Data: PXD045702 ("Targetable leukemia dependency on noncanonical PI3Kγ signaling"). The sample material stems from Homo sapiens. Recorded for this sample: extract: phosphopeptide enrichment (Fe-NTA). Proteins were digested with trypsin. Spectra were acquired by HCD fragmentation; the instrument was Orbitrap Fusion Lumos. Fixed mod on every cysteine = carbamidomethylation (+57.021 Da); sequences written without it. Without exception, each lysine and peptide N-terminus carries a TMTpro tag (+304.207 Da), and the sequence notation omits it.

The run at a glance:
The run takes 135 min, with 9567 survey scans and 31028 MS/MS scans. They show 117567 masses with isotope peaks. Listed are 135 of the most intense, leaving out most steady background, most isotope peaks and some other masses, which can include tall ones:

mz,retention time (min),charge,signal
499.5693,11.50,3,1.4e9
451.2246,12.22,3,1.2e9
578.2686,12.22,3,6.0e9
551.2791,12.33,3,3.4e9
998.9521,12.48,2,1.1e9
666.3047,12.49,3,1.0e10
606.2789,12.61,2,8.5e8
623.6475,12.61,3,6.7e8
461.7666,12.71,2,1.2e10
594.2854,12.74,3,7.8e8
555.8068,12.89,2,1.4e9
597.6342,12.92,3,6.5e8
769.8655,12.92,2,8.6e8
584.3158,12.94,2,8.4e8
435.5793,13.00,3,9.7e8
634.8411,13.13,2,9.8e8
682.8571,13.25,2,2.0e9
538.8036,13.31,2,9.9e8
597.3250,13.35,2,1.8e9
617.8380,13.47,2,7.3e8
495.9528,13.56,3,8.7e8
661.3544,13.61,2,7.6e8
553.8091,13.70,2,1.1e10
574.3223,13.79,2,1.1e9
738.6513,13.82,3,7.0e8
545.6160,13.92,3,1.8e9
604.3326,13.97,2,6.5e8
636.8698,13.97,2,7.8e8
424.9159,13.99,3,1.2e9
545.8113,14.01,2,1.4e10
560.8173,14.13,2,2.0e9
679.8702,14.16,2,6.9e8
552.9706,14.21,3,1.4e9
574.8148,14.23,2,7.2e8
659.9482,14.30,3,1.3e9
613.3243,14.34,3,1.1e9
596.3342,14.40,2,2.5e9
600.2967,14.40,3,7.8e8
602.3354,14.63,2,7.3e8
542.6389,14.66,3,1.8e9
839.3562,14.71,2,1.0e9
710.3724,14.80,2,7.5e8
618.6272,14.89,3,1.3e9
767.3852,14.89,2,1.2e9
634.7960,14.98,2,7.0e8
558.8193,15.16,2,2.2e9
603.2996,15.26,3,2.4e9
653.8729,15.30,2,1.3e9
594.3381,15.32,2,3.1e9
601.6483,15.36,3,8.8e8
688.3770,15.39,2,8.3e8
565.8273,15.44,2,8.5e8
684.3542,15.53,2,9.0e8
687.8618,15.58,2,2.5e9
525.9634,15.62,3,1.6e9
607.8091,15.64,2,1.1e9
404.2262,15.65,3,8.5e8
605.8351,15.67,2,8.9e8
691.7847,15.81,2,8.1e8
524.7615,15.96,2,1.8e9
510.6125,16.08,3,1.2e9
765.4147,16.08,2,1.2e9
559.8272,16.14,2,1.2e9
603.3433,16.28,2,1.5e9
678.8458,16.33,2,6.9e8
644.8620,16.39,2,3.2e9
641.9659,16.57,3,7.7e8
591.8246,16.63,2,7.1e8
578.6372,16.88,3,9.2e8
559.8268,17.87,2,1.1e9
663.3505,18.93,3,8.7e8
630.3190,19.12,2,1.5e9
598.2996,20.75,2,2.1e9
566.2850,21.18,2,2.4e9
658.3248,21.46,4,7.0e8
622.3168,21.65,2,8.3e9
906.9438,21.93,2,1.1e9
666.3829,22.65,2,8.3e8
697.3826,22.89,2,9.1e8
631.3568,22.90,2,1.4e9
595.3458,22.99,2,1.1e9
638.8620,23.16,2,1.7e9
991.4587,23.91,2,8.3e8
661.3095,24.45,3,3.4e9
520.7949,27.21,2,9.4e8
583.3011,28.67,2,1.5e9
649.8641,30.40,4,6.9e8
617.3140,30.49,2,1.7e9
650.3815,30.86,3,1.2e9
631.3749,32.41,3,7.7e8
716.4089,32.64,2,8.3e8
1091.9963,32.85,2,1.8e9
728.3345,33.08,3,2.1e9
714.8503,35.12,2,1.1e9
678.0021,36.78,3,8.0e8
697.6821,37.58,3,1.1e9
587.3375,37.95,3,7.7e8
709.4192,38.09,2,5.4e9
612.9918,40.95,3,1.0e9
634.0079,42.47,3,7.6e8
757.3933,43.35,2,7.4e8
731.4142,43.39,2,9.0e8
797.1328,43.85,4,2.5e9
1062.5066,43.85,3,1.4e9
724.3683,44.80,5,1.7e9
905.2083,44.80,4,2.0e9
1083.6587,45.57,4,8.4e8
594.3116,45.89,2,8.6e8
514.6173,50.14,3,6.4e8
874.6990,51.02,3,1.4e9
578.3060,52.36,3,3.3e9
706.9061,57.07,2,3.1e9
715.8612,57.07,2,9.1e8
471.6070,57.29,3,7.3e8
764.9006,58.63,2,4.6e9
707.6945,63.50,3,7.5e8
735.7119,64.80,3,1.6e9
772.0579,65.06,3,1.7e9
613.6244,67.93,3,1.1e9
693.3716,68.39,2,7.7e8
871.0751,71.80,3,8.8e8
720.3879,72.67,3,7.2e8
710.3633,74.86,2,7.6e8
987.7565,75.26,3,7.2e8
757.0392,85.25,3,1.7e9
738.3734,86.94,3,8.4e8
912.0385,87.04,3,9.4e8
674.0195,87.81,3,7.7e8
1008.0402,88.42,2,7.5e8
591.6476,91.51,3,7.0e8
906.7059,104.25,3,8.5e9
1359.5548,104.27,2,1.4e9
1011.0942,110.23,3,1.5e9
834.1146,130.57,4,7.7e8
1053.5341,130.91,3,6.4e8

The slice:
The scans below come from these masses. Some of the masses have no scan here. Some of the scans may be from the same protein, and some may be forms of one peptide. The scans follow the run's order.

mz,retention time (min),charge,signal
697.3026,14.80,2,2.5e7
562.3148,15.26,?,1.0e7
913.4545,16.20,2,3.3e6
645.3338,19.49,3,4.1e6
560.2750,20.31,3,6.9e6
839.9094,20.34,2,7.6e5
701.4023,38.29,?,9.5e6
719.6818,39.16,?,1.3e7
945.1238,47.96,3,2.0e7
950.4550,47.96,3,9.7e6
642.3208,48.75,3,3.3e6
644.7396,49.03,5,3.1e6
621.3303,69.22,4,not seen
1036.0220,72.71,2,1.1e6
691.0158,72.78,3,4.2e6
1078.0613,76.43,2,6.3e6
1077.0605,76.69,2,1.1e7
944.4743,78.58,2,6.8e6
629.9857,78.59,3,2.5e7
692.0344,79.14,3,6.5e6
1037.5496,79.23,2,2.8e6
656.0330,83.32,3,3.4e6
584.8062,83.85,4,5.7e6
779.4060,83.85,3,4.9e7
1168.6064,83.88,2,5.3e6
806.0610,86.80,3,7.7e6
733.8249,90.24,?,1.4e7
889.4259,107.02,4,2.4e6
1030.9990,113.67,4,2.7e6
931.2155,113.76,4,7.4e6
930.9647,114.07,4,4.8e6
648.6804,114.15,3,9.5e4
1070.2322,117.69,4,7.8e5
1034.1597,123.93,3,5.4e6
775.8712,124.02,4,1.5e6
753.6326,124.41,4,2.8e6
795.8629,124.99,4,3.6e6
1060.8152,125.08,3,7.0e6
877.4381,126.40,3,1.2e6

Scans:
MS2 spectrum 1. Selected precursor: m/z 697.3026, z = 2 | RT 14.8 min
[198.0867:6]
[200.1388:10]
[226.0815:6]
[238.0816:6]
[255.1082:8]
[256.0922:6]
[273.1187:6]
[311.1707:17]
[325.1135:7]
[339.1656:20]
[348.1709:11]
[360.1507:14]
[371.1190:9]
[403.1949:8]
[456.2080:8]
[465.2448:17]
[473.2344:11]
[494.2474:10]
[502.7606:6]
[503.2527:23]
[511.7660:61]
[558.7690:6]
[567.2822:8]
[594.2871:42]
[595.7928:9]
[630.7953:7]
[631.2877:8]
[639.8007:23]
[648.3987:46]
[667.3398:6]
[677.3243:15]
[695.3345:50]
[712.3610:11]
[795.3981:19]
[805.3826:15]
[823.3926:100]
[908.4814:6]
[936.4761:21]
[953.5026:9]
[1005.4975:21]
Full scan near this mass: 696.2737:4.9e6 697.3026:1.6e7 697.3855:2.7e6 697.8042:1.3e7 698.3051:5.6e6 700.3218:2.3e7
Candidates:
#1 CETQLS[+79.9663]QGS (confidence 99%)
Source protein: Dedicator of cytokinesis protein 8 (DOCK8, Q8NF50)
Assignments: 465.2448 = b1; 594.2871 = b2; 695.3345 = b3; 823.3926 = b4; 936.4761 = b5; 273.1187 = y3-18; 360.1507 = y4-98; 473.2344 = y5-98; 677.3243 = b3-18; 805.3826 = b4-18; 1005.4975 = b6-98; 667.3398 = a3; 795.3981 = a4; 908.4814 = a5

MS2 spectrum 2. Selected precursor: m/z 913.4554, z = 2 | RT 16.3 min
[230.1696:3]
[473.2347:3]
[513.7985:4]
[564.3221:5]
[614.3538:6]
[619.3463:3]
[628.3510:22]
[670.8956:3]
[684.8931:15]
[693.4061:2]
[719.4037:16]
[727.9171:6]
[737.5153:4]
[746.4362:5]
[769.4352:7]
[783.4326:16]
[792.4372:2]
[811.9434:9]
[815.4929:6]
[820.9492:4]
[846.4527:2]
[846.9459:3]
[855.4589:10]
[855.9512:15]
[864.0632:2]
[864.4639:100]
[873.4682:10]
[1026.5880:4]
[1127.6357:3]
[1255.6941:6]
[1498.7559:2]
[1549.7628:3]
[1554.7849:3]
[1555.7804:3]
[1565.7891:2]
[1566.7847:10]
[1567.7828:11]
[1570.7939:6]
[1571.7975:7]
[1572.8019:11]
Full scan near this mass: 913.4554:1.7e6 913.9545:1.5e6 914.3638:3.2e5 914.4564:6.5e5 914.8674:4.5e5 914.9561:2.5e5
Against scan 1, the neutral mass is about 432.31 Da heavier. Moved by the same mass: that scan's b2 to 1026.5880 (b3 here), b3 to 1127.6357 (b4 here), b4 to 1255.6941 (b5 here).
Candidates:
#1 KCETQLS[+79.9663]QGS (confidence 99%)
Source protein: Dedicator of cytokinesis protein 8 (DOCK8, Q8NF50)
Assignments: 737.5153 = b1; 1026.5880 = b3; 1127.6357 = b4; 1255.6941 = b5; 628.3510 = b5(2+); 684.8931 = b6(2+); 473.2347 = y5-98; 619.3463 = b5-18(2+); 719.4037 = b7-98(2+); 783.4326 = b8-98(2+); 811.9434 = b9-98(2+); 864.4639 = precursor-98(2+)

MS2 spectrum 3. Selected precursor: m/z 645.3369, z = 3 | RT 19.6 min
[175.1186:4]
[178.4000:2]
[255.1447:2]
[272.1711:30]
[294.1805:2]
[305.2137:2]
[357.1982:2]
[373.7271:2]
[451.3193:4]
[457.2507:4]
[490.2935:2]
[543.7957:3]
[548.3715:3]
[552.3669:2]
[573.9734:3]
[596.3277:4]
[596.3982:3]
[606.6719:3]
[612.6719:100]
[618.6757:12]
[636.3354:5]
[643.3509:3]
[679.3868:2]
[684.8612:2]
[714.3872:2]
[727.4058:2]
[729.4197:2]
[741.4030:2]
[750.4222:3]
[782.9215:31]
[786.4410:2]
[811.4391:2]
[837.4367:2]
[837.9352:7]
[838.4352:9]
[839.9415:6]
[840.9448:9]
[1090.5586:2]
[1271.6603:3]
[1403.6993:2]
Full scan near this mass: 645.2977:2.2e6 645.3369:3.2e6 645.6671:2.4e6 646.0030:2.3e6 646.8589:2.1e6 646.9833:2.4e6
Candidates:
#1 VRGEGPGEAGGPLT[+79.9663]PR (confidence 90%)
Source protein: ETS domain-containing transcription factor ERF (ERF, P50548)
Assignments: 175.1186 = y1; 272.1711 = y2; 373.7271 = b4(2+); 543.7957 = b8(2+); 1271.6603 = b11; 636.3354 = b11(2+); 684.8612 = b12(2+); 741.4030 = b13(2+); 255.1447 = y2-17; 679.3868 = y7-98; 750.4222 = y8-98; 1090.5586 = y12-98; 729.4197 = b4-17; 786.4410 = b5-17; 782.9215 = b14-98(2+); 612.6719 = precursor-98(3+); 305.2137 = whole tag

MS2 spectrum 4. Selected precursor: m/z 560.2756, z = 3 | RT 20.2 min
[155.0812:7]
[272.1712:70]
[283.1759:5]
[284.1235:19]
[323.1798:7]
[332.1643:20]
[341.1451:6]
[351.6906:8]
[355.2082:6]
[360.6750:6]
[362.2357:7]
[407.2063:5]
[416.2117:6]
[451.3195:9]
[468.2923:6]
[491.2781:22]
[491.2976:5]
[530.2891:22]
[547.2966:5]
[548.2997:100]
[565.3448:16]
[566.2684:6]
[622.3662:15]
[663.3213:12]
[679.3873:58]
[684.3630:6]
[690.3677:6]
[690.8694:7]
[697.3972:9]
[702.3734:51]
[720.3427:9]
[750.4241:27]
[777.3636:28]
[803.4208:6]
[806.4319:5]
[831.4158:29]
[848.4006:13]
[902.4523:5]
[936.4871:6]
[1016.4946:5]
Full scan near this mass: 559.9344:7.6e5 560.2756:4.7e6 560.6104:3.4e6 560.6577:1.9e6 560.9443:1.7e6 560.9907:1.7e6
Candidates:
#1 GEGPGEAGGPLT[+79.9663]PR (confidence 99%)
Source protein: ETS domain-containing transcription factor ERF (ERF, P50548)
Assignments: 272.1712 = y2; 566.2684 = y4; 663.3213 = y5; 332.1643 = y5(2+); 720.3427 = y6; 360.6750 = y6(2+); 777.3636 = y7; 848.4006 = y8; 362.2357 = b1; 491.2781 = b2; 548.2997 = b3; 702.3734 = b5; 831.4158 = b6; 902.4523 = b7; 1016.4946 = b9; 355.2082 = y3-98; 468.2923 = y4-98; 565.3448 = y5-98; 283.1759 = y5-98(2+); 622.3662 = y6-98; 679.3873 = y7-98; 750.4241 = y8-98; 936.4871 = y10-98; 530.2891 = b3-18; 684.3630 = b5-18; 803.4208 = a6; 155.0812 = internal GP; 284.1235 = internal EGP; 341.1451 = internal EGPG

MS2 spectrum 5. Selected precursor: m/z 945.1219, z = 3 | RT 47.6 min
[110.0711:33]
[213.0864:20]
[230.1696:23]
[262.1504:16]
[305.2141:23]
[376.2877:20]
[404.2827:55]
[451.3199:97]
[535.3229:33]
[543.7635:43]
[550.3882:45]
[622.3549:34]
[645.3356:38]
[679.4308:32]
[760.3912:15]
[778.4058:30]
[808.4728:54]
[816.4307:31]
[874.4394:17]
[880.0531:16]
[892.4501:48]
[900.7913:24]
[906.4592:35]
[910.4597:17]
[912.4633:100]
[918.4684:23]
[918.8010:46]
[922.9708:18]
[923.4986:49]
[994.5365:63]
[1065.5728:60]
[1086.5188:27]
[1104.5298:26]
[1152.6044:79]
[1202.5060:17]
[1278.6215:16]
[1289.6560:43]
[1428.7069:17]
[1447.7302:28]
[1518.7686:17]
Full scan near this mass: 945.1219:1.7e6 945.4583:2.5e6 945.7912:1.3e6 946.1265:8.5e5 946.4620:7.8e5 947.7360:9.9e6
Candidates:
#1 VMSSS[+79.9663]NPDLAGTHSAADEEVK (confidence 50%)
#2 VMSS[+79.9663]SNPDLAGTHSAADEEVK (confidence 50%)
Source protein: Dedicator of cytokinesis protein 8 (DOCK8, Q8NF50)
Assignments (first sequence): 451.3199 = y1; 550.3882 = y2; 679.4308 = y3; 808.4728 = y4; 923.4986 = y5; 994.5365 = y6; 1065.5728 = y7; 1152.6044 = y8; 1289.6560 = y9; 645.3356 = y9(2+); 1447.7302 = y11; 1518.7686 = y12; 816.4307 = y13(2+); 404.2827 = b1; 535.3229 = b2; 622.3549 = b3; 1202.5060 = b8; 778.4058 = b5-98; 892.4501 = b6-98; 1104.5298 = b8-98; 376.2877 = a1; 912.4633 = precursor-98(3+); 213.0864 = internal PD; 110.0711 = imm(H); 305.2141 = whole tag

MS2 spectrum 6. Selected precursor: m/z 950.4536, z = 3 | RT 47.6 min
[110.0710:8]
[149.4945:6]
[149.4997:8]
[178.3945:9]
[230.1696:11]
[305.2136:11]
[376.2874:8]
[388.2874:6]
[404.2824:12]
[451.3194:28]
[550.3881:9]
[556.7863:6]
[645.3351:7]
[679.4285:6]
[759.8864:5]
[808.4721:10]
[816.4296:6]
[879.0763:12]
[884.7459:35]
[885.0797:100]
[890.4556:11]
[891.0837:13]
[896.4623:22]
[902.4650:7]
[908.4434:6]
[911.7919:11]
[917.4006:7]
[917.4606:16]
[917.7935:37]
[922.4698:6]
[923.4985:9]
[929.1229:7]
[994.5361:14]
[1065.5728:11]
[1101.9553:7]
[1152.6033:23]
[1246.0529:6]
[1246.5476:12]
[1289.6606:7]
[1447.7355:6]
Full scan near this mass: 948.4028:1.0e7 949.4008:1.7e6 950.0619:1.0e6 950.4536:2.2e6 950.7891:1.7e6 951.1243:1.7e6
Candidates:
#1 VM[+15.9949]S[+79.9663]SSNPDLAGTHSAADEEVK (confidence 35%)
#2 VM[+15.9949]SS[+79.9663]SNPDLAGTHSAADEEVK (confidence 35%)
#3 VM[+15.9949]SSS[+79.9663]NPDLAGTHSAADEEVK (confidence 30%)
Source protein: Dedicator of cytokinesis protein 8 (DOCK8, Q8NF50)
Assignments (first sequence): 451.3194 = y1; 550.3881 = y2; 679.4285 = y3; 808.4721 = y4; 923.4985 = y5; 994.5361 = y6; 1065.5728 = y7; 1152.6033 = y8; 1289.6606 = y9; 645.3351 = y9(2+); 1447.7355 = y11; 759.8864 = y12(2+); 816.4296 = y13(2+); 922.4698 = y15(2+); 404.2824 = b1; 908.4434 = b6-98; 376.2874 = a1; 917.7935 = precursor-98(3+); 929.1229 = precursor-64(3+); 110.0710 = imm(H); 305.2136 = whole tag

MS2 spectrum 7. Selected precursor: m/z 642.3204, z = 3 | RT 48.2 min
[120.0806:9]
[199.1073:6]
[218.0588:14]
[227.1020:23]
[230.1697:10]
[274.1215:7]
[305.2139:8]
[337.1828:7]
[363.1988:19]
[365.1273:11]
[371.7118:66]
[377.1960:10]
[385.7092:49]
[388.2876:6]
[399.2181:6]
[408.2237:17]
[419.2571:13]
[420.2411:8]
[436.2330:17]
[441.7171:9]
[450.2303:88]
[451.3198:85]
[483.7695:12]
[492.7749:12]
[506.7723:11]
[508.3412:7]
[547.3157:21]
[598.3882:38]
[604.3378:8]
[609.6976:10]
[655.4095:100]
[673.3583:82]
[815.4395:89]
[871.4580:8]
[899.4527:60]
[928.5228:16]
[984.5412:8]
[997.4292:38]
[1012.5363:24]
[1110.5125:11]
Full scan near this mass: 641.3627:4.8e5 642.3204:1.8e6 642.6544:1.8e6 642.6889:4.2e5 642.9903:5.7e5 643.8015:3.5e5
Candidates:
#1 NQGS[+79.9663]PEICGFK (confidence 99%)
Source protein: Dedicator of cytokinesis protein 8 (DOCK8, Q8NF50)
Assignments: 451.3198 = y1; 598.3882 = y2; 655.4095 = y3; 815.4395 = y4; 408.2237 = y4(2+); 928.5228 = y5; 419.2571 = b1; 547.3157 = b2; 604.3378 = b3; 997.4292 = b6; 1110.5125 = b7; 673.3583 = b4-98; 899.4527 = b6-98; 1012.5363 = b7-98; 199.1073 = internal PE-28; 218.0588 = internal CG; 227.1020 = internal PE; 274.1215 = internal IC; 365.1273 = internal CGF; 120.0806 = imm(F); 305.2139 = whole tag

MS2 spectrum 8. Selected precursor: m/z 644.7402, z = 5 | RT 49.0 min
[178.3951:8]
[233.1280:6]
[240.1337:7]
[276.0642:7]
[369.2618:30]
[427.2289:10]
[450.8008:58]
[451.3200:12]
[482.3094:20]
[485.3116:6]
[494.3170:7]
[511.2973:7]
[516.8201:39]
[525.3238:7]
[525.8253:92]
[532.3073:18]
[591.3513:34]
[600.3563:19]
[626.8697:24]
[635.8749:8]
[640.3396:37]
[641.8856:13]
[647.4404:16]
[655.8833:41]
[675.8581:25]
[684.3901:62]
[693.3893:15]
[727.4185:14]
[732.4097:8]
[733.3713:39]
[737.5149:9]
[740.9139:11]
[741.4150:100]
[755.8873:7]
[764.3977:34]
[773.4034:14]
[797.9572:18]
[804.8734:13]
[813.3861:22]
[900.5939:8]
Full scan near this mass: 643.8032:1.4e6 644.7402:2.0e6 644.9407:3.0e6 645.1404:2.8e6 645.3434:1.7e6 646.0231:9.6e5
Candidates:
#1 KPESPYGNLCDAPDS[+79.9663]PRPVK (confidence 99%)
Source protein: A-kinase anchor protein 11 (AKAP11, Q9UKA4)
Assignments: 451.3200 = y1; 647.4404 = y3; 900.5939 = y5; 450.8008 = y5(2+); 640.3396 = y8(2+); 427.2289 = y8(3+); 675.8581 = y9(2+); 733.3713 = y10(2+); 813.3861 = y11(2+); 737.5149 = b1; 369.2618 = b1(2+); 482.3094 = b3(2+); 525.8253 = b4(2+); 655.8833 = b6(2+); 684.3901 = b7(2+); 741.4150 = b8(2+); 797.9572 = b9(2+); 485.3116 = y6-98(2+); 591.3513 = y8-98(2+); 626.8697 = y9-98(2+); 764.3977 = y11-98(2+); 804.8734 = y11-17(2+); 516.8201 = b4-18(2+); 732.4097 = b8-18(2+); 276.0642 = internal CD

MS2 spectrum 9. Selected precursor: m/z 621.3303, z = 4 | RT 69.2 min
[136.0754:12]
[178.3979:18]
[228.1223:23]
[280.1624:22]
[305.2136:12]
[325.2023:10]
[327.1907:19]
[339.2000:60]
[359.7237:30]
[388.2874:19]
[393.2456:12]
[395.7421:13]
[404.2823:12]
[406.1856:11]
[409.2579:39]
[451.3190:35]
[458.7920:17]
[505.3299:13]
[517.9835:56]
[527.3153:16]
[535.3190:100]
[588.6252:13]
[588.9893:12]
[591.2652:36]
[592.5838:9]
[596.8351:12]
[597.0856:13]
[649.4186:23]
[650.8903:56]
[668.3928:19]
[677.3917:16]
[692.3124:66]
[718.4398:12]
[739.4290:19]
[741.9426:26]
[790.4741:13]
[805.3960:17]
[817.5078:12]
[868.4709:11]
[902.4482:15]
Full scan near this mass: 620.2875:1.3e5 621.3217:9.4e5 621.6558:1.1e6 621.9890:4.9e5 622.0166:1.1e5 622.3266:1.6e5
Candidates:
#1 VTYAEKLS[+79.9663]PLTGQACR (confidence 99%)
Source protein: A-kinase anchor protein 11 (AKAP11, Q9UKA4)
Assignments: 406.1856 = y3; 591.2652 = y5; 692.3124 = y6; 805.3960 = y7; 902.4482 = y8; 404.2823 = b1; 505.3299 = b2; 668.3928 = b3; 739.4290 = b4; 868.4709 = b5; 650.8903 = b6(2+); 741.9426 = b8-98(2+); 790.4741 = b9-98(2+); 596.8351 = precursor-98(4+); 136.0754 = imm(Y); 305.2136 = whole tag; 597.0856 = precursor-98(4+)+i

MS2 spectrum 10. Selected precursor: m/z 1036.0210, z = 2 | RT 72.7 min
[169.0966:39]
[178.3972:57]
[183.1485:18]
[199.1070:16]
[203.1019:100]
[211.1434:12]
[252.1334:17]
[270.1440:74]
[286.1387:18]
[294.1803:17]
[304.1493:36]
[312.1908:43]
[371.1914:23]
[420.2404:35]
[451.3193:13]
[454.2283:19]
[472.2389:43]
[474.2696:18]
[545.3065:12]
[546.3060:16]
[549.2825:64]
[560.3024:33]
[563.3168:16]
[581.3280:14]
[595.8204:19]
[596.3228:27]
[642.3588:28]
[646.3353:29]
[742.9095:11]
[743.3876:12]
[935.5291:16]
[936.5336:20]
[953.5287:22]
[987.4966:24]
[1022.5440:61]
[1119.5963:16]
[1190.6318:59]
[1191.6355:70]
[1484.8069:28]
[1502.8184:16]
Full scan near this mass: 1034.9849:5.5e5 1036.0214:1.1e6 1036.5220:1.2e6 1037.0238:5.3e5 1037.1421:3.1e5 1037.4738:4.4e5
Candidates:
#1 DEPPPLS[+79.9663]PAPLTPATPS (confidence 99%)
Source protein: E3 ubiquitin-protein ligase HUWE1 (HUWE1, Q7Z6Z7)
Assignments: 203.1019 = y2; 304.1493 = y3; 472.2389 = y5; 420.2404 = b1; 549.2825 = b2; 646.3353 = b3; 743.3876 = b4; 953.5287 = b6; 286.1387 = y3-18; 454.2283 = y5-18; 1022.5440 = b7-98; 1119.5963 = b8-98; 1190.6318 = b9-98; 169.0966 = internal PA; 183.1485 = internal PL-28; 199.1070 = internal TP; 211.1434 = internal PL; 252.1334 = internal TPA-18; 270.1440 = internal TPA; 294.1803 = internal PLT-18; 312.1908 = internal PLT; 371.1914 = internal TPAT; 581.3280 = internal PLTPAT; 1191.6355 = b9-98+i

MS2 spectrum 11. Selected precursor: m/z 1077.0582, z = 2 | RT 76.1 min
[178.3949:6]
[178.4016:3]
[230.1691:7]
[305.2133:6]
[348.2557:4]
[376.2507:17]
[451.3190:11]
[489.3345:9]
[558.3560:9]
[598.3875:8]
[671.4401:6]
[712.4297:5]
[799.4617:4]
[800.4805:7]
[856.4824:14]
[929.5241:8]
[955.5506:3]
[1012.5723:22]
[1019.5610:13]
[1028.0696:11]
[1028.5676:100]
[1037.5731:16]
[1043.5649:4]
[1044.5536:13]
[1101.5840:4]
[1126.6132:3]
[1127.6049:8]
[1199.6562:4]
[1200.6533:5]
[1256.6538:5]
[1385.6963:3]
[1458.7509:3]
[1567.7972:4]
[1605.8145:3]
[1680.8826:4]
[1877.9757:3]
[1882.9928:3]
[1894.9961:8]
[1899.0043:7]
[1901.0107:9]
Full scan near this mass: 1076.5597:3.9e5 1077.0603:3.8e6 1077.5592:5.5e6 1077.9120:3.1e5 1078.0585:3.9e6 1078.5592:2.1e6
Candidates:
#1 ALS[+79.9663]LEENGVGSNFK (confidence 99%)
Source protein: Dedicator of cytokinesis protein 8 (DOCK8, Q8NF50)
Assignments: 451.3190 = y1; 598.3875 = y2; 712.4297 = y3; 799.4617 = y4; 856.4824 = y5; 955.5506 = y6; 1012.5723 = y7; 1126.6132 = y8; 376.2507 = b1; 489.3345 = b2; 558.3560 = b3-98; 671.4401 = b4-98; 800.4805 = b5-98; 929.5241 = b6-98; 1043.5649 = b7-98; 1199.6562 = b9-98; 348.2557 = a1; 1028.0696 = precursor-98(2+); 305.2133 = whole tag; 1200.6533 = b9-98+i

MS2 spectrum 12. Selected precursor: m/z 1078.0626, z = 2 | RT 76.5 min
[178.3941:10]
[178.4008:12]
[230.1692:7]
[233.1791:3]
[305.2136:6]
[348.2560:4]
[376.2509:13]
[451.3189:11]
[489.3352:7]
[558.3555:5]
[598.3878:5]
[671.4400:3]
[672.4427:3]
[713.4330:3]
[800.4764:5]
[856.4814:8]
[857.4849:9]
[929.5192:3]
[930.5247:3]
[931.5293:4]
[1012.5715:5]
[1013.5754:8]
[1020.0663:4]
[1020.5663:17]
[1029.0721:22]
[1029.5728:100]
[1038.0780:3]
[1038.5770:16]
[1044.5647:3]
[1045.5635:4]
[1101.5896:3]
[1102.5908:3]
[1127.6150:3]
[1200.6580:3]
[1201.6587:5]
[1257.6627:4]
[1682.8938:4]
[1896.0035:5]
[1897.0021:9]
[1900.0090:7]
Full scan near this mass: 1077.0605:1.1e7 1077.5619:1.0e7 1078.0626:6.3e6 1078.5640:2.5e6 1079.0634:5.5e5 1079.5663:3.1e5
Candidates:
#1 ALS[+79.9663]LEEN[+0.9840]GVGSNFK picked at isotope +1 (confidence 90%)
Source protein: Dedicator of cytokinesis protein 8 (DOCK8, Q8NF50)
Assignments: 451.3189 = y1; 598.3878 = y2; 856.4814 = y5; 1012.5715 = y7; 376.2509 = b1; 489.3352 = b2; 558.3555 = b3-98; 671.4400 = b4-98; 800.4764 = b5-98; 929.5192 = b6-98; 1257.6627 = b10-98; 348.2560 = a1; 305.2136 = whole tag; 672.4427 = b4-98+i; 857.4849 = y5+i; 930.5247 = b6-98+i; 931.5293 = b6-98+2i; 1013.5754 = y7+i

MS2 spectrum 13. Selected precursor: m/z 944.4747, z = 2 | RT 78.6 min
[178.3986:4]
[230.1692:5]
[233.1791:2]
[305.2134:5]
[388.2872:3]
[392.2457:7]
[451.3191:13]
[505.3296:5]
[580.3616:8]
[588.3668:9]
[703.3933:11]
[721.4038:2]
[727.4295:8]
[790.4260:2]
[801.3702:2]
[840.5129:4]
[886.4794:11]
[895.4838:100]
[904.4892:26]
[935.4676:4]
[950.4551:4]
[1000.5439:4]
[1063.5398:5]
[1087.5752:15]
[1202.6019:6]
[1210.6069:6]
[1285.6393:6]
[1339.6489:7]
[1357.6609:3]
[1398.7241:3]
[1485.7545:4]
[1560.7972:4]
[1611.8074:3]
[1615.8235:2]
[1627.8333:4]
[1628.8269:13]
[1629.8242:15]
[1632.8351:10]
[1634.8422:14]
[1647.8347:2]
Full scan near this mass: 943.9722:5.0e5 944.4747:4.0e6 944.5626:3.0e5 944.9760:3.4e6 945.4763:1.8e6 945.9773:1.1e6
Candidates:
#1 SLT[+79.9663]DSCLFEK (confidence 99%)
Source protein: A-kinase anchor protein 11 (AKAP11, Q9UKA4)
Assignments: 451.3191 = y1; 580.3616 = y2; 727.4295 = y3; 840.5129 = y4; 1000.5439 = y5; 1087.5752 = y6; 1202.6019 = y7; 392.2457 = b1; 505.3296 = b2; 801.3702 = b4; 1285.6393 = y8-98; 1398.7241 = y9-98; 588.3668 = b3-98; 703.3933 = b4-98; 790.4260 = b5-98; 950.4551 = b6-98; 1063.5398 = b7-98; 1210.6069 = b8-98; 1339.6489 = b9-98; 895.4838 = precursor-98(2+); 935.4676 = precursor-18(2+); 305.2134 = whole tag

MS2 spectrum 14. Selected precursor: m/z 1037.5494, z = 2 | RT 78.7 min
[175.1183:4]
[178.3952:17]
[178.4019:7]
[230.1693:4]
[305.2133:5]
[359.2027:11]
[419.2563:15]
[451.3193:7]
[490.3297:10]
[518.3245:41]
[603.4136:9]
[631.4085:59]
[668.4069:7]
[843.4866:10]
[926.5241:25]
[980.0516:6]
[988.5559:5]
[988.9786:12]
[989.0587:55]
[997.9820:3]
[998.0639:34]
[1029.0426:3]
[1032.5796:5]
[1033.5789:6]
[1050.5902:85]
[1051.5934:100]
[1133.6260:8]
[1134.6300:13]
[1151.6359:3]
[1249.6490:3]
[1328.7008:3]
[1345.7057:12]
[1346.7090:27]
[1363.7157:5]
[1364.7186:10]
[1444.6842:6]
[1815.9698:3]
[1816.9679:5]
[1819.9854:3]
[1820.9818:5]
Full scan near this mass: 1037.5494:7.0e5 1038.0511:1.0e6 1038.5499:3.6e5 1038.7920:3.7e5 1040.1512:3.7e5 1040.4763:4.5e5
Candidates:
#1 NVIPDT[+79.9663]PPSTPLVPSR (confidence 99%)
Source protein: A-kinase anchor protein 11 (AKAP11, Q9UKA4)
Assignments: 175.1183 = y1; 359.2027 = y3; 668.4069 = y6; 1050.5902 = y10; 419.2563 = b1; 518.3245 = b2; 631.4085 = b3; 843.4866 = b5; 1032.5796 = y10-18; 1133.6260 = y11-98; 1345.7057 = y13-98; 926.5241 = b6-98; 490.3297 = a2; 603.4136 = a3; 988.5559 = precursor-98(2+); 305.2133 = whole tag; 1033.5789 = y10-18+i; 1051.5934 = y10+i

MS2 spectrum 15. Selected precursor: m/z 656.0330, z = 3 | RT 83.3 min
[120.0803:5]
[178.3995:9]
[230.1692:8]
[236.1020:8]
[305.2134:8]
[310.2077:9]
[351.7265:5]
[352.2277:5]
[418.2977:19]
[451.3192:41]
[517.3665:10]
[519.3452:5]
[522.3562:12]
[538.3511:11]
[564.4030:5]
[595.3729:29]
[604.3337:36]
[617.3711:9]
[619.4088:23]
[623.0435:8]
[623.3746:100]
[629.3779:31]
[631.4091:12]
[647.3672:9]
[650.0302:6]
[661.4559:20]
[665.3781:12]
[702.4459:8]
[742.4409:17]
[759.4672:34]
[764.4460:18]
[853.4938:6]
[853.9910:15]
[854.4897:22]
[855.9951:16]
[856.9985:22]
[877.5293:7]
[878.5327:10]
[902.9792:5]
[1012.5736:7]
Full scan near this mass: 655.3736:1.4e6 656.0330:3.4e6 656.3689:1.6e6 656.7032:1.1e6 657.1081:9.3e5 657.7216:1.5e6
Candidates:
#1 IVNQPS[+79.9663]SLFGSK picked at isotope +1 (confidence 50%)
#2 IVNQPSS[+79.9663]LFGSK picked at isotope +1 (confidence 40%)
Source protein: E3 ubiquitin-protein ligase HUWE1 (HUWE1, Q7Z6Z7)
Assignments (first sequence): 451.3192 = y1; 538.3511 = y2; 595.3729 = y3; 742.4409 = y4; 418.2977 = b1; 517.3665 = b2; 631.4091 = b3; 759.4672 = b4; 1012.5736 = b7-98; 120.0803 = imm(F); 305.2134 = whole tag

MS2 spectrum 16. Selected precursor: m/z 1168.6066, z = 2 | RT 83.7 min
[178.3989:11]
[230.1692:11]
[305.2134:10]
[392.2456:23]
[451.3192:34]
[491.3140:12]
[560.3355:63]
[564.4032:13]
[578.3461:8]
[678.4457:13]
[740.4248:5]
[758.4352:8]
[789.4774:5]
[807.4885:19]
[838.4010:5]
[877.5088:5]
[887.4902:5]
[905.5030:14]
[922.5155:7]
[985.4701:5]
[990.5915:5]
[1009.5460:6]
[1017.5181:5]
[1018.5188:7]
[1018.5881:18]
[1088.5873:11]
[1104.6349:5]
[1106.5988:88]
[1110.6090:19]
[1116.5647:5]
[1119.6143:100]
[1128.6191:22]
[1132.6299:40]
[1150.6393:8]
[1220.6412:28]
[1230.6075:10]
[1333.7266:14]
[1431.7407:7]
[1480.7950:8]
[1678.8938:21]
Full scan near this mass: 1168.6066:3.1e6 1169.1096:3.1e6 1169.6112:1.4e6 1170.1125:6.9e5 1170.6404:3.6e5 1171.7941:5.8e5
Candidates:
#1 SVS[+79.9663]PTFLNPSDENLK (confidence 99%)
Source protein: A-kinase anchor protein 11 (AKAP11, Q9UKA4)
Assignments: 451.3192 = y1; 564.4032 = y2; 678.4457 = y3; 807.4885 = y4; 922.5155 = y5; 1009.5460 = y6; 1106.5988 = y7; 1220.6412 = y8; 1333.7266 = y9; 1480.7950 = y10; 1678.8938 = y12; 392.2456 = b1; 491.3140 = b2; 1116.5647 = b7; 1230.6075 = b8; 789.4774 = y4-18; 1088.5873 = y7-18; 560.3355 = b3-98; 758.4352 = b5-98; 838.4010 = b5-18; 905.5030 = b6-98; 985.4701 = b6-18; 1018.5881 = b7-98; 1132.6299 = b8-98; 1431.7407 = b11-98; 1119.6143 = precursor-98(2+); 305.2134 = whole tag

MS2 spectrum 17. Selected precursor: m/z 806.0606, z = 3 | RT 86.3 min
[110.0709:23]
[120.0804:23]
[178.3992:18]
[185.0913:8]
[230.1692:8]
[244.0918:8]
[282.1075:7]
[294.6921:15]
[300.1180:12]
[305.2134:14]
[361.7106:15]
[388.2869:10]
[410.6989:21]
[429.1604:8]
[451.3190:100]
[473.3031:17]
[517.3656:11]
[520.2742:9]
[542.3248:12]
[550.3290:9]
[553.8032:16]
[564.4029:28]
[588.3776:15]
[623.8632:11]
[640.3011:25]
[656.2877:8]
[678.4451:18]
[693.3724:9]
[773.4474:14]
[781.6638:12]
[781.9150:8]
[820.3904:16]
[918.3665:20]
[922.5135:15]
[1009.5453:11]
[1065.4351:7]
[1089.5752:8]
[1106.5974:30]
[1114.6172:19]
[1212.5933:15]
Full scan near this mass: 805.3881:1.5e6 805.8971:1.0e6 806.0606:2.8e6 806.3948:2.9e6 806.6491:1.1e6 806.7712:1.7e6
Compared with scan 16, this peptide measures about 79.96 Da heavier. Shared peaks include scan 16's y1, y2, y3, y5, y6 and y7.
Candidates:
#1 S[+79.9663]VS[+79.9663]PTFLNPSDENLK (confidence 99%)
Source protein: A-kinase anchor protein 11 (AKAP11, Q9UKA4)
Assignments: 451.3190 = y1; 564.4029 = y2; 678.4451 = y3; 922.5135 = y5; 1009.5453 = y6; 1106.5974 = y7; 553.8032 = y7(2+); 1089.5752 = y7-17; 473.3031 = b2-98; 640.3011 = b3-98; 918.3665 = b5-18; 1065.4351 = b6-18; 1212.5933 = b8-98; 185.0913 = internal PS; 244.0918 = internal EN; 282.1075 = internal PSD-18; 300.1180 = internal PSD; 429.1604 = internal PSDE; 656.2877 = internal PSDENL; 120.0804 = imm(F); 305.2134 = whole tag

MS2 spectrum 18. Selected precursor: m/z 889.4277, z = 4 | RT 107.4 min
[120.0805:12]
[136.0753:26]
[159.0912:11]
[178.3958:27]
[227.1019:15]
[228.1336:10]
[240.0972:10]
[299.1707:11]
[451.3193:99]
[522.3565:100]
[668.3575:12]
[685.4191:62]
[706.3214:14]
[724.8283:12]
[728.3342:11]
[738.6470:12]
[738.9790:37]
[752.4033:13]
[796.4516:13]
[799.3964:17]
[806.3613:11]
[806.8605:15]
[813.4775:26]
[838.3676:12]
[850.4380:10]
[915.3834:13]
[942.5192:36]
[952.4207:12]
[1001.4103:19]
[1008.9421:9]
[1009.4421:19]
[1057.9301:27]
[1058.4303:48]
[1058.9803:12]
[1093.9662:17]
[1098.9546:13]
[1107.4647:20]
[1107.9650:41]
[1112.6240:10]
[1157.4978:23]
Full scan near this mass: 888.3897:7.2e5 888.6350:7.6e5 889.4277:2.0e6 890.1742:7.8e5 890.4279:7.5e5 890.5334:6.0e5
Candidates:
#1 FYHSTGS[+79.9663]LNGYGCGDNVVQAVEQYAK picked at isotope +2 (confidence 35%)
#2 FYHS[+79.9663]TGSLNGYGCGDNVVQAVEQYAK picked at isotope +2 (confidence 35%)
#3 FYHST[+79.9663]GSLNGYGCGDNVVQAVEQYAK picked at isotope +2 (confidence 15%)
#4 another sequence or form (confidence 15%)
Source protein: A-kinase anchor protein 11 (AKAP11, Q9UKA4)
Assignments (first sequence): 451.3193 = y1; 522.3565 = y2; 685.4191 = y3; 813.4775 = y4; 942.5192 = y5; 1112.6240 = y7; 752.4033 = b3; 724.8283 = b10(2+); 806.3613 = b11(2+); 1057.9301 = b16(2+); 1107.4647 = b17(2+); 796.4516 = y4-17; 1008.9421 = b16-98(2+); 1098.9546 = b17-17(2+); 228.1336 = internal LN; 299.1707 = internal VQA; 120.0805 = imm(F); 136.0753 = imm(Y); 806.8605 = b11(2+)+i; 1009.4421 = b16-98(2+)+i; 1058.4303 = b16(2+)+i; 1107.9650 = b17(2+)+i

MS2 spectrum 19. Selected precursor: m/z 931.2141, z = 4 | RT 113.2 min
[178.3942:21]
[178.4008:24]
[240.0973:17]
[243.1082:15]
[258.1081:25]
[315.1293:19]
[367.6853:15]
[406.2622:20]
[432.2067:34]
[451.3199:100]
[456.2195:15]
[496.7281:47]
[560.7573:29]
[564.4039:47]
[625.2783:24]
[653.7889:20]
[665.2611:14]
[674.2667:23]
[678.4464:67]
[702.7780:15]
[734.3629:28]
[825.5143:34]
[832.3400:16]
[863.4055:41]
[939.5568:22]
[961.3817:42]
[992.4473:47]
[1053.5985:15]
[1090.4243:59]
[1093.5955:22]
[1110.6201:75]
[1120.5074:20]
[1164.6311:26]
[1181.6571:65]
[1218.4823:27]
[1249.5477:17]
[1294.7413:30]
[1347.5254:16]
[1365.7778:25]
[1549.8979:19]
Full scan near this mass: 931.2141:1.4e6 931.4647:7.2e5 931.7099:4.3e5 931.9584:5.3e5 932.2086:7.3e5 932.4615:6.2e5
Candidates:
#1 TS[+79.9663]GSDEEQEGAGAINQNVALAIAGNNFNLK picked at isotope +1 (confidence 55%)
#2 TSGS[+79.9663]DEEQEGAGAINQNVALAIAGNNFNLK picked at isotope +1 (confidence 35%)
Source protein: Dedicator of cytokinesis protein 8 (DOCK8, Q8NF50)
Assignments (first sequence): 451.3199 = y1; 564.4039 = y2; 678.4464 = y3; 825.5143 = y4; 939.5568 = y5; 1053.5985 = y6; 1110.6201 = y7; 1181.6571 = y8; 1294.7413 = y9; 1365.7778 = y10; 1549.8979 = y12; 406.2622 = b1; 832.3400 = b5; 961.3817 = b6; 1090.4243 = b7; 1218.4823 = b8; 1347.5254 = b9; 1093.5955 = y7-17; 1164.6311 = y8-17; 734.3629 = b5-98; 863.4055 = b6-98; 992.4473 = b7-98; 1120.5074 = b8-98; 1249.5477 = b9-98; 240.0973 = internal EQ-18; 243.1082 = internal NQ; 258.1081 = internal EQ; 315.1293 = internal QEG; 456.2195 = internal NQNV

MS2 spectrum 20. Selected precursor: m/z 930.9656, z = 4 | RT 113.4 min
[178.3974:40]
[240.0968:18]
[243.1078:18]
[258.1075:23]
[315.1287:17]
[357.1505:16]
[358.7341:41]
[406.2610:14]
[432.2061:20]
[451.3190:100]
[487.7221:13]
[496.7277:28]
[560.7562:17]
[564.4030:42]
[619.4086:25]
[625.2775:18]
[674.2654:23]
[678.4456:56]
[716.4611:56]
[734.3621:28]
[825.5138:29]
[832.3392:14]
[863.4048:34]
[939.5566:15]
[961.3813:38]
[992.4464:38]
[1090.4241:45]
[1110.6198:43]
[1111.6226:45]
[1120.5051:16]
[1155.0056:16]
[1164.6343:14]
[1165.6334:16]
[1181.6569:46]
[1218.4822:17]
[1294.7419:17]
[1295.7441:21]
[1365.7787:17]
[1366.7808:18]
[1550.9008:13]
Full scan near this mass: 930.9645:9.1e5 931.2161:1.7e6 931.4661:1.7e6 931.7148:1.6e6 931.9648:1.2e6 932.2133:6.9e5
Candidates:
#1 TS[+79.9663]GSDEEQEGAGAINQNVALAIAGNNFNLK (confidence 50%)
#2 TSGS[+79.9663]DEEQEGAGAINQNVALAIAGNNFNLK (confidence 35%)
Source protein: Dedicator of cytokinesis protein 8 (DOCK8, Q8NF50)
Assignments (first sequence): 451.3190 = y1; 564.4030 = y2; 678.4456 = y3; 825.5138 = y4; 939.5566 = y5; 1110.6198 = y7; 1181.6569 = y8; 1294.7419 = y9; 1365.7787 = y10; 406.2610 = b1; 832.3392 = b5; 961.3813 = b6; 1090.4241 = b7; 1218.4822 = b8; 1164.6343 = y8-17; 734.3621 = b5-98; 863.4048 = b6-98; 992.4464 = b7-98; 1120.5051 = b8-98; 240.0968 = internal EQ-18; 243.1078 = internal NQ; 258.1075 = internal EQ; 315.1287 = internal QEG; 357.1505 = internal NQN; 1111.6226 = y7+i; 1165.6334 = y8-17+i; 1295.7441 = y9+i; 1366.7808 = y10+i

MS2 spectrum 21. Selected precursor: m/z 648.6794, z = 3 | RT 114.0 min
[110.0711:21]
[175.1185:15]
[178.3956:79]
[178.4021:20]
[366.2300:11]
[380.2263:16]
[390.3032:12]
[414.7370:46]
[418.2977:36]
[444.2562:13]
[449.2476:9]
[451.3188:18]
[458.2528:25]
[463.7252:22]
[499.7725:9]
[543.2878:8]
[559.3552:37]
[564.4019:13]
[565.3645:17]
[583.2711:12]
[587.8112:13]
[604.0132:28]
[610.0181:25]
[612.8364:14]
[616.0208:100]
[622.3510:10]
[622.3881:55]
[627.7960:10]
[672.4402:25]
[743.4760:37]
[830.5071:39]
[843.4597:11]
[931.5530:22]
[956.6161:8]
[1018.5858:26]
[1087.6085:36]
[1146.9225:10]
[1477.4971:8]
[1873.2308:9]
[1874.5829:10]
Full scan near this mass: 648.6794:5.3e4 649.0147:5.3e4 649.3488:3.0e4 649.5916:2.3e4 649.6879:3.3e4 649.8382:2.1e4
Candidates:
#1 LFGHS[+79.9663]STSALSAILR (confidence 99%)
Source protein: E3 ubiquitin-protein ligase HUWE1 (HUWE1, Q7Z6Z7)
Assignments: 175.1185 = y1; 559.3552 = y5; 672.4402 = y6; 743.4760 = y7; 830.5071 = y8; 931.5530 = y9; 1018.5858 = y10; 418.2977 = b1; 565.3645 = b2; 622.3881 = b3; 380.2263 = b4(2+); 463.7252 = b5(2+); 1087.6085 = y11-98; 612.8364 = y12-98(2+); 414.7370 = b5-98(2+); 458.2528 = b6-98(2+); 587.8112 = b9-98(2+); 627.7960 = b9-18(2+); 390.3032 = a1; 616.0208 = precursor-98(3+); 110.0711 = imm(H)

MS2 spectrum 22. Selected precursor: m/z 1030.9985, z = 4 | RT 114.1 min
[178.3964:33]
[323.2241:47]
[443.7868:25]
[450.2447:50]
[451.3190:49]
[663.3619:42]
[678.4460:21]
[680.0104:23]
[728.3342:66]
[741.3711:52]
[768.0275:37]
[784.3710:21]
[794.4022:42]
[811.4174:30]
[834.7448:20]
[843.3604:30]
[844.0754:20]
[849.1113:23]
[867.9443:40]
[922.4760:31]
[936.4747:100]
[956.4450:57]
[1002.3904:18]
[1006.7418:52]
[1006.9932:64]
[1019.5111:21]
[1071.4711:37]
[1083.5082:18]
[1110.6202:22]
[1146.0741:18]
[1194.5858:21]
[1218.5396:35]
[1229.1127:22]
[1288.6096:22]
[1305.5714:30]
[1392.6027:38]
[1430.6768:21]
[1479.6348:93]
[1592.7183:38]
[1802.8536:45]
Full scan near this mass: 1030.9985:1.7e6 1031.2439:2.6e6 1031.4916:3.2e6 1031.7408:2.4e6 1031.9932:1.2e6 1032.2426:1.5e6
Candidates:
#1 Y[+79.9663]RTSGS[+79.9663]DEEQEGAGAINQNVALAIAGNNFNLK picked at isotope +1 (confidence 20%)
#2 Y[+79.9663]RTS[+79.9663]GSDEEQEGAGAINQNVALAIAGNNFNLK picked at isotope +1 (confidence 15%)
#3 YRTS[+79.9663]GS[+79.9663]DEEQEGAGAINQNVALAIAGNNFNLK picked at isotope +1 (confidence 10%)
#4 Y[+79.9663]RT[+79.9663]SGSDEEQEGAGAINQNVALAIAGNNFNLK picked at isotope +1 (confidence 5%)
#5 another sequence or form (confidence 50%)
Source protein: Dedicator of cytokinesis protein 8 (DOCK8, Q8NF50), if the peptide is right
Assignments (first sequence): 451.3190 = y1; 678.4460 = y3; 1110.6202 = y7

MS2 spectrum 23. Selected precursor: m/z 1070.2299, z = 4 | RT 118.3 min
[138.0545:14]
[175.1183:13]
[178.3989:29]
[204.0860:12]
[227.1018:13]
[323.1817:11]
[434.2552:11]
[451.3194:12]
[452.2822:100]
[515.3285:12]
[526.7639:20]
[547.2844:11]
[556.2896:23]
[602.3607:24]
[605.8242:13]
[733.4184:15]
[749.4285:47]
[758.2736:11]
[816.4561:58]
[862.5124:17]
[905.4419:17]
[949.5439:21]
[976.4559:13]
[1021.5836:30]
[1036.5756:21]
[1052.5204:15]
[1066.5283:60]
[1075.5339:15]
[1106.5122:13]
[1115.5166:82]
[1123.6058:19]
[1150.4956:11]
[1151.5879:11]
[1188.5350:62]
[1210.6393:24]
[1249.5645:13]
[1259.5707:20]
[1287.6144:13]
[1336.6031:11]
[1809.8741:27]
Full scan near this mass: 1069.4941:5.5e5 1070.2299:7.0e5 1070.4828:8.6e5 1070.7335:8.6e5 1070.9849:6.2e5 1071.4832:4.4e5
Candidates:
#1 FPPST[+79.9663]PSEVLS[+79.9663]PTEDPRS[+79.9663]PPACSSSSSSLFSAVVAR (confidence 60%)
#2 FPPST[+79.9663]PS[+79.9663]EVLSPTEDPRS[+79.9663]PPACSSSSSSLFSAVVAR (confidence 15%)
#3 FPPSTPS[+79.9663]EVLS[+79.9663]PTEDPRS[+79.9663]PPACSSSSSSLFSAVVAR (confidence 5%)
#4 another sequence or form (confidence 20%)
Source protein: ETS domain-containing transcription factor ERF (ERF, P50548)
Assignments (first sequence): 175.1183 = y1; 515.3285 = y5; 602.3607 = y6; 749.4285 = y7; 862.5124 = y8; 949.5439 = y9; 1036.5756 = y10; 1123.6058 = y11; 1210.6393 = y12; 605.8242 = y12(2+); 1809.8741 = y18; 905.4419 = y18(2+); 1115.5166 = y21(2+); 1336.6031 = y25(2+); 452.2822 = b1; 733.4184 = b4; 1066.5283 = y21-98(2+); 1106.5122 = y21-18(2+); 1287.6144 = y25-98(2+); 816.4561 = b5-98

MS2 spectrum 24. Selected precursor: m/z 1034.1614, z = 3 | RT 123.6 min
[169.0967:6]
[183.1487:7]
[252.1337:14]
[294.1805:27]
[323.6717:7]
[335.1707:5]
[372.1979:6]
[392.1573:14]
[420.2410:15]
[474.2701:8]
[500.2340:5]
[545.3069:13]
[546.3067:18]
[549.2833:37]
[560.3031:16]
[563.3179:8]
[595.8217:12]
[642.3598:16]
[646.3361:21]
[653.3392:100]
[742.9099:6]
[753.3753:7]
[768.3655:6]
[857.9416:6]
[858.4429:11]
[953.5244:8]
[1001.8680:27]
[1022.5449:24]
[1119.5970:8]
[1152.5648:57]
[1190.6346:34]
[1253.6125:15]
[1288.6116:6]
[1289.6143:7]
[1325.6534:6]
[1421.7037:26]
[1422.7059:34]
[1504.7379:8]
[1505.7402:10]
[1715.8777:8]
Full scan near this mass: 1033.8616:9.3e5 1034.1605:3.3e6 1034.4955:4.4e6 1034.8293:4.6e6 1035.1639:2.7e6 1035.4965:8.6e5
Compared with scan 10, this peptide measures about 1029.43 Da heavier. The peaks in common include that scan's b1, b2, b3 and b6.
Candidates:
#1 DEPPPLS[+79.9663]PAPLT[+79.9663]PATPSSLDPFFSR (confidence 99%)
Source protein: E3 ubiquitin-protein ligase HUWE1 (HUWE1, Q7Z6Z7)
Assignments: 653.3392 = y5; 768.3655 = y6; 1152.5648 = y10; 1253.6125 = y11; 1421.7037 = y13; 420.2410 = b1; 549.2833 = b2; 646.3361 = b3; 953.5244 = b6; 1288.6116 = b9; 1504.7379 = y14-98; 857.9416 = y16-98(2+); 1022.5449 = b7-98; 1119.5970 = b8-98; 1190.6346 = b9-98; 169.0967 = internal PA; 392.1573 = internal PLT[+79.9663]; 500.2340 = internal PSSLD; 858.4429 = y16-98(2+)+i; 1289.6143 = b9+i; 1422.7059 = y13+i; 1505.7402 = y14-98+i

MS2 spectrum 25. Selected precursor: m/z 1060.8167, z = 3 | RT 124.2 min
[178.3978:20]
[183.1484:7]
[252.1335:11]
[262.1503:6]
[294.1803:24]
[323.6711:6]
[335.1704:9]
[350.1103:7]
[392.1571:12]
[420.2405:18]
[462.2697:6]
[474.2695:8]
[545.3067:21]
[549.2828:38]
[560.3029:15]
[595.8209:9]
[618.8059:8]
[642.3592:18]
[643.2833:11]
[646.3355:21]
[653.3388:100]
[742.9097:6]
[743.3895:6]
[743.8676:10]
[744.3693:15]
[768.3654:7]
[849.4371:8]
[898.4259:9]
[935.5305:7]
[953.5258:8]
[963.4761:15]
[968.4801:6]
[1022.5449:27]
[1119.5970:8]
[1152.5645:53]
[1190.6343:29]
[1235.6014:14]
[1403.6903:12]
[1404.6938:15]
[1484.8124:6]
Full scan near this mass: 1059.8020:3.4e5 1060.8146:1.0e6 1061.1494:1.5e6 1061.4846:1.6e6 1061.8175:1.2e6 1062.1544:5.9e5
Against scan 24, this peptide measures about 79.97 Da heavier. Recurring here: that scan's b1, b2, b3, b6, y5, y6 and y10.
Candidates:
#1 DEPPPLS[+79.9663]PAPLT[+79.9663]PAT[+79.9663]PSSLDPFFSR (confidence 95%)
Source protein: E3 ubiquitin-protein ligase HUWE1 (HUWE1, Q7Z6Z7)
Assignments: 262.1503 = y2; 653.3388 = y5; 768.3654 = y6; 968.4801 = y8; 1152.5645 = y10; 420.2405 = b1; 549.2828 = b2; 646.3355 = b3; 743.3895 = b4; 953.5258 = b6; 1235.6014 = y11-98; 1403.6903 = y13-98; 1022.5449 = b7-98; 1119.5970 = b8-98; 1190.6343 = b9-98; 350.1103 = internal T[+79.9663]PA; 392.1571 = internal PLT[+79.9663]; 643.2833 = internal PPLS[+79.9663]PA; 1404.6938 = y13-98+i

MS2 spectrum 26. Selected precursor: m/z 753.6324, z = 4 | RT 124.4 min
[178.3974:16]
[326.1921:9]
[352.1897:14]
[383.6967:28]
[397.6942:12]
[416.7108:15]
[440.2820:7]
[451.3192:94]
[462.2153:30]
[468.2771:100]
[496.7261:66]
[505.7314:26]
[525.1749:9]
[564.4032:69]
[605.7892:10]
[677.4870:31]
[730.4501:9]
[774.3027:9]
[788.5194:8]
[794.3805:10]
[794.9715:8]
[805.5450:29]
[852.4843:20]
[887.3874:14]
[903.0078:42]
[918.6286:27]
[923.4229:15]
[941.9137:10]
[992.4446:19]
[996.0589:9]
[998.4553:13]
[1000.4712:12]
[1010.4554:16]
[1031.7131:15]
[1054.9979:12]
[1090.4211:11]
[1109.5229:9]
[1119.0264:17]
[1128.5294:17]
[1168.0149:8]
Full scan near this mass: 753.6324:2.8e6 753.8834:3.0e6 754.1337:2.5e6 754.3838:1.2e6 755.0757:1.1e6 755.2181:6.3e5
Candidates:
#1 YPS[+79.9663]CESVTDEYAGHLIQILK (confidence 99%)
Source protein: A-kinase anchor protein 11 (AKAP11, Q9UKA4)
Assignments: 451.3192 = y1; 564.4032 = y2; 677.4870 = y3; 805.5450 = y4; 918.6286 = y5; 1031.7131 = y6; 730.4501 = y10(2+); 794.9715 = y11(2+); 852.4843 = y12(2+); 903.0078 = y13(2+); 996.0589 = y15(2+); 468.2771 = b1; 1168.0149 = b17(2+); 788.5194 = y4-17; 794.3805 = b4-98; 923.4229 = b5-98; 1010.4554 = b6-98; 1090.4211 = b6-18; 1109.5229 = b7-98; 941.9137 = b14-98(2+); 998.4553 = b15-98(2+); 1054.9979 = b16-98(2+); 1119.0264 = b17-98(2+); 440.2820 = a1

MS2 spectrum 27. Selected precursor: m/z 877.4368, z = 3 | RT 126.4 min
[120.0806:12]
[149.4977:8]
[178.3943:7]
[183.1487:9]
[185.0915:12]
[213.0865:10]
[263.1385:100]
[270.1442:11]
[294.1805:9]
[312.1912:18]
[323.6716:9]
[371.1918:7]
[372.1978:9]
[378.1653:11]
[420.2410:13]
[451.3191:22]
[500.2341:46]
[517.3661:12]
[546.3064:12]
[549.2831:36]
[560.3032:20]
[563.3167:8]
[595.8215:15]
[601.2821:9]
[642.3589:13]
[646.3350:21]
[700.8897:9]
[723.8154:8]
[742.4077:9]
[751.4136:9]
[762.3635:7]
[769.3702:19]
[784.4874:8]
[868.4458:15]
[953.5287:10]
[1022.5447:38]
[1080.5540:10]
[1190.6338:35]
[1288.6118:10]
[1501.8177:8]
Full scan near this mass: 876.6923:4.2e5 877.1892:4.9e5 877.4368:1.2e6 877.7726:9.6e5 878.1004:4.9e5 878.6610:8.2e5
Relative to scan 24, the neutral mass is about 470.17 Da lighter. Shared peaks include scan 24's b1, b2, b3, b6 and b9.
Candidates:
#1 DEPPPLS[+79.9663]PAPLTPATPSSLDPF (confidence 90%)
Source protein: E3 ubiquitin-protein ligase HUWE1 (HUWE1, Q7Z6Z7)
Assignments: 263.1385 = y2; 378.1653 = y3; 762.3635 = y7; 420.2410 = b1; 549.2831 = b2; 646.3350 = b3; 953.5287 = b6; 1288.6118 = b9; 1022.5447 = b7-98; 1190.6338 = b9-98; 1501.8177 = b12-98; 185.0915 = internal PS; 213.0865 = internal DP; 270.1442 = internal TPA; 294.1805 = internal PLT-18; 312.1912 = internal PLT; 371.1918 = internal TPAT; 500.2341 = internal PSSLD; 120.0806 = imm(F)

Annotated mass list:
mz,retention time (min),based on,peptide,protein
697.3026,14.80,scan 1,CETQLS[+79.9663]QGS,DOCK8
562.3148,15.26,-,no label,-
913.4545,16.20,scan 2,KCETQLS[+79.9663]QGS,DOCK8
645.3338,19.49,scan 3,VRGEGPGEAGGPLT[+79.9663]PR,ERF
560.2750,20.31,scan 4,GEGPGEAGGPLT[+79.9663]PR,ERF
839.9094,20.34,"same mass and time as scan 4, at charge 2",GEGPGEAGGPLT[+79.9663]PR,ERF
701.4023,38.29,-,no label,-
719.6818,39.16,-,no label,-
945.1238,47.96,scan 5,VMSSS[+79.9663]NPDLAGTHSAADEEVK (site uncertain),DOCK8
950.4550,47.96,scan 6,VM[+15.9949]S[+79.9663]SSNPDLAGTHSAADEEVK (site uncertain),DOCK8
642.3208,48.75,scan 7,NQGS[+79.9663]PEICGFK,DOCK8
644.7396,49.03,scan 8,KPESPYGNLCDAPDS[+79.9663]PRPVK,AKAP11
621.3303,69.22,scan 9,VTYAEKLS[+79.9663]PLTGQACR,AKAP11
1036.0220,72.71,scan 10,DEPPPLS[+79.9663]PAPLTPATPS,HUWE1
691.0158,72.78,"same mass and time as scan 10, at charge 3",DEPPPLS[+79.9663]PAPLTPATPS,HUWE1
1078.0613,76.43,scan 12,ALS[+79.9663]LEEN[+0.9840]GVGSNFK picked at isotope +1,DOCK8
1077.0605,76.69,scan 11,ALS[+79.9663]LEENGVGSNFK,DOCK8
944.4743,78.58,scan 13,SLT[+79.9663]DSCLFEK,AKAP11
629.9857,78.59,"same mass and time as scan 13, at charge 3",SLT[+79.9663]DSCLFEK,AKAP11
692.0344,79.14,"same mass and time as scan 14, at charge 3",NVIPDT[+79.9663]PPSTPLVPSR,AKAP11
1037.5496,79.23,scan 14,NVIPDT[+79.9663]PPSTPLVPSR,AKAP11
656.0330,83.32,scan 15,IVNQPS[+79.9663]SLFGSK picked at isotope +1 (site uncertain),HUWE1
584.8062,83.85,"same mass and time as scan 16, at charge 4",SVS[+79.9663]PTFLNPSDENLK,AKAP11
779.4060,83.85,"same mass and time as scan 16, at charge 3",SVS[+79.9663]PTFLNPSDENLK,AKAP11
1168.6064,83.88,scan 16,SVS[+79.9663]PTFLNPSDENLK,AKAP11
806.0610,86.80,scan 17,S[+79.9663]VS[+79.9663]PTFLNPSDENLK,AKAP11
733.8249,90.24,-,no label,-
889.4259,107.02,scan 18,FYHSTGS[+79.9663]LNGYGCGDNVVQAVEQYAK picked at isotope +2 (site uncertain),AKAP11
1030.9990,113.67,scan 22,Y[+79.9663]RTSGS[+79.9663]DEEQEGAGAINQNVALAIAGNNFNLK picked at isotope +1 (only a guess),"DOCK8, if the peptide is right"
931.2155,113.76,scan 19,TS[+79.9663]GSDEEQEGAGAINQNVALAIAGNNFNLK picked at isotope +1 (site uncertain),DOCK8
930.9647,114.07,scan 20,TS[+79.9663]GSDEEQEGAGAINQNVALAIAGNNFNLK (site uncertain),DOCK8
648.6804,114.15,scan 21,LFGHS[+79.9663]STSALSAILR,HUWE1
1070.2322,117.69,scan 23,FPPST[+79.9663]PSEVLS[+79.9663]PTEDPRS[+79.9663]PPACSSSSSSLFSAVVAR (site uncertain),ERF
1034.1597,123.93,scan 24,DEPPPLS[+79.9663]PAPLT[+79.9663]PATPSSLDPFFSR,HUWE1
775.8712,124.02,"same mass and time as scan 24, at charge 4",DEPPPLS[+79.9663]PAPLT[+79.9663]PATPSSLDPFFSR,HUWE1
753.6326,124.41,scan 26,YPS[+79.9663]CESVTDEYAGHLIQILK,AKAP11
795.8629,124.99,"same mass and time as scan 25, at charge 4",DEPPPLS[+79.9663]PAPLT[+79.9663]PAT[+79.9663]PSSLDPFFSR,HUWE1
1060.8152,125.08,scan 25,DEPPPLS[+79.9663]PAPLT[+79.9663]PAT[+79.9663]PSSLDPFFSR,HUWE1
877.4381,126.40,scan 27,DEPPPLS[+79.9663]PAPLTPATPSSLDPF,HUWE1

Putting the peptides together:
- Scans 1, 2, 5, 6, 7, 11, 12, 19 and 20: 6 peptides of Dedicator of cytokinesis protein 8 (DOCK8, Q8NF50). These scans cover residues 136-146, 449-462, 900-920, 1242-1271 and 2090-2099 of its 2099 residues. Scan 22 may belong here too.
- Scans 3, 4 and 23: 3 peptides of ETS domain-containing transcription factor ERF (ERF, P50548). These scans cover residues 144-179 and 513-528 of its 548 residues.
- Scans 8, 9, 13, 14, 16, 17, 18 and 26: 7 peptides of A-kinase anchor protein 11 (AKAP11, Q9UKA4). These scans cover residues 419-438, 1095-1110, 1240-1254, 1335-1354, 1483-1492, 1520-1545 and 1573-1588 of its 1901 residues.
- Scans 10, 15, 21, 24, 25 and 27: 5 peptides of E3 ubiquitin-protein ligase HUWE1 (HUWE1, Q7Z6Z7). These scans cover residues 2256-2267, 3112-3126 and 3913-3937 of its 4374 residues.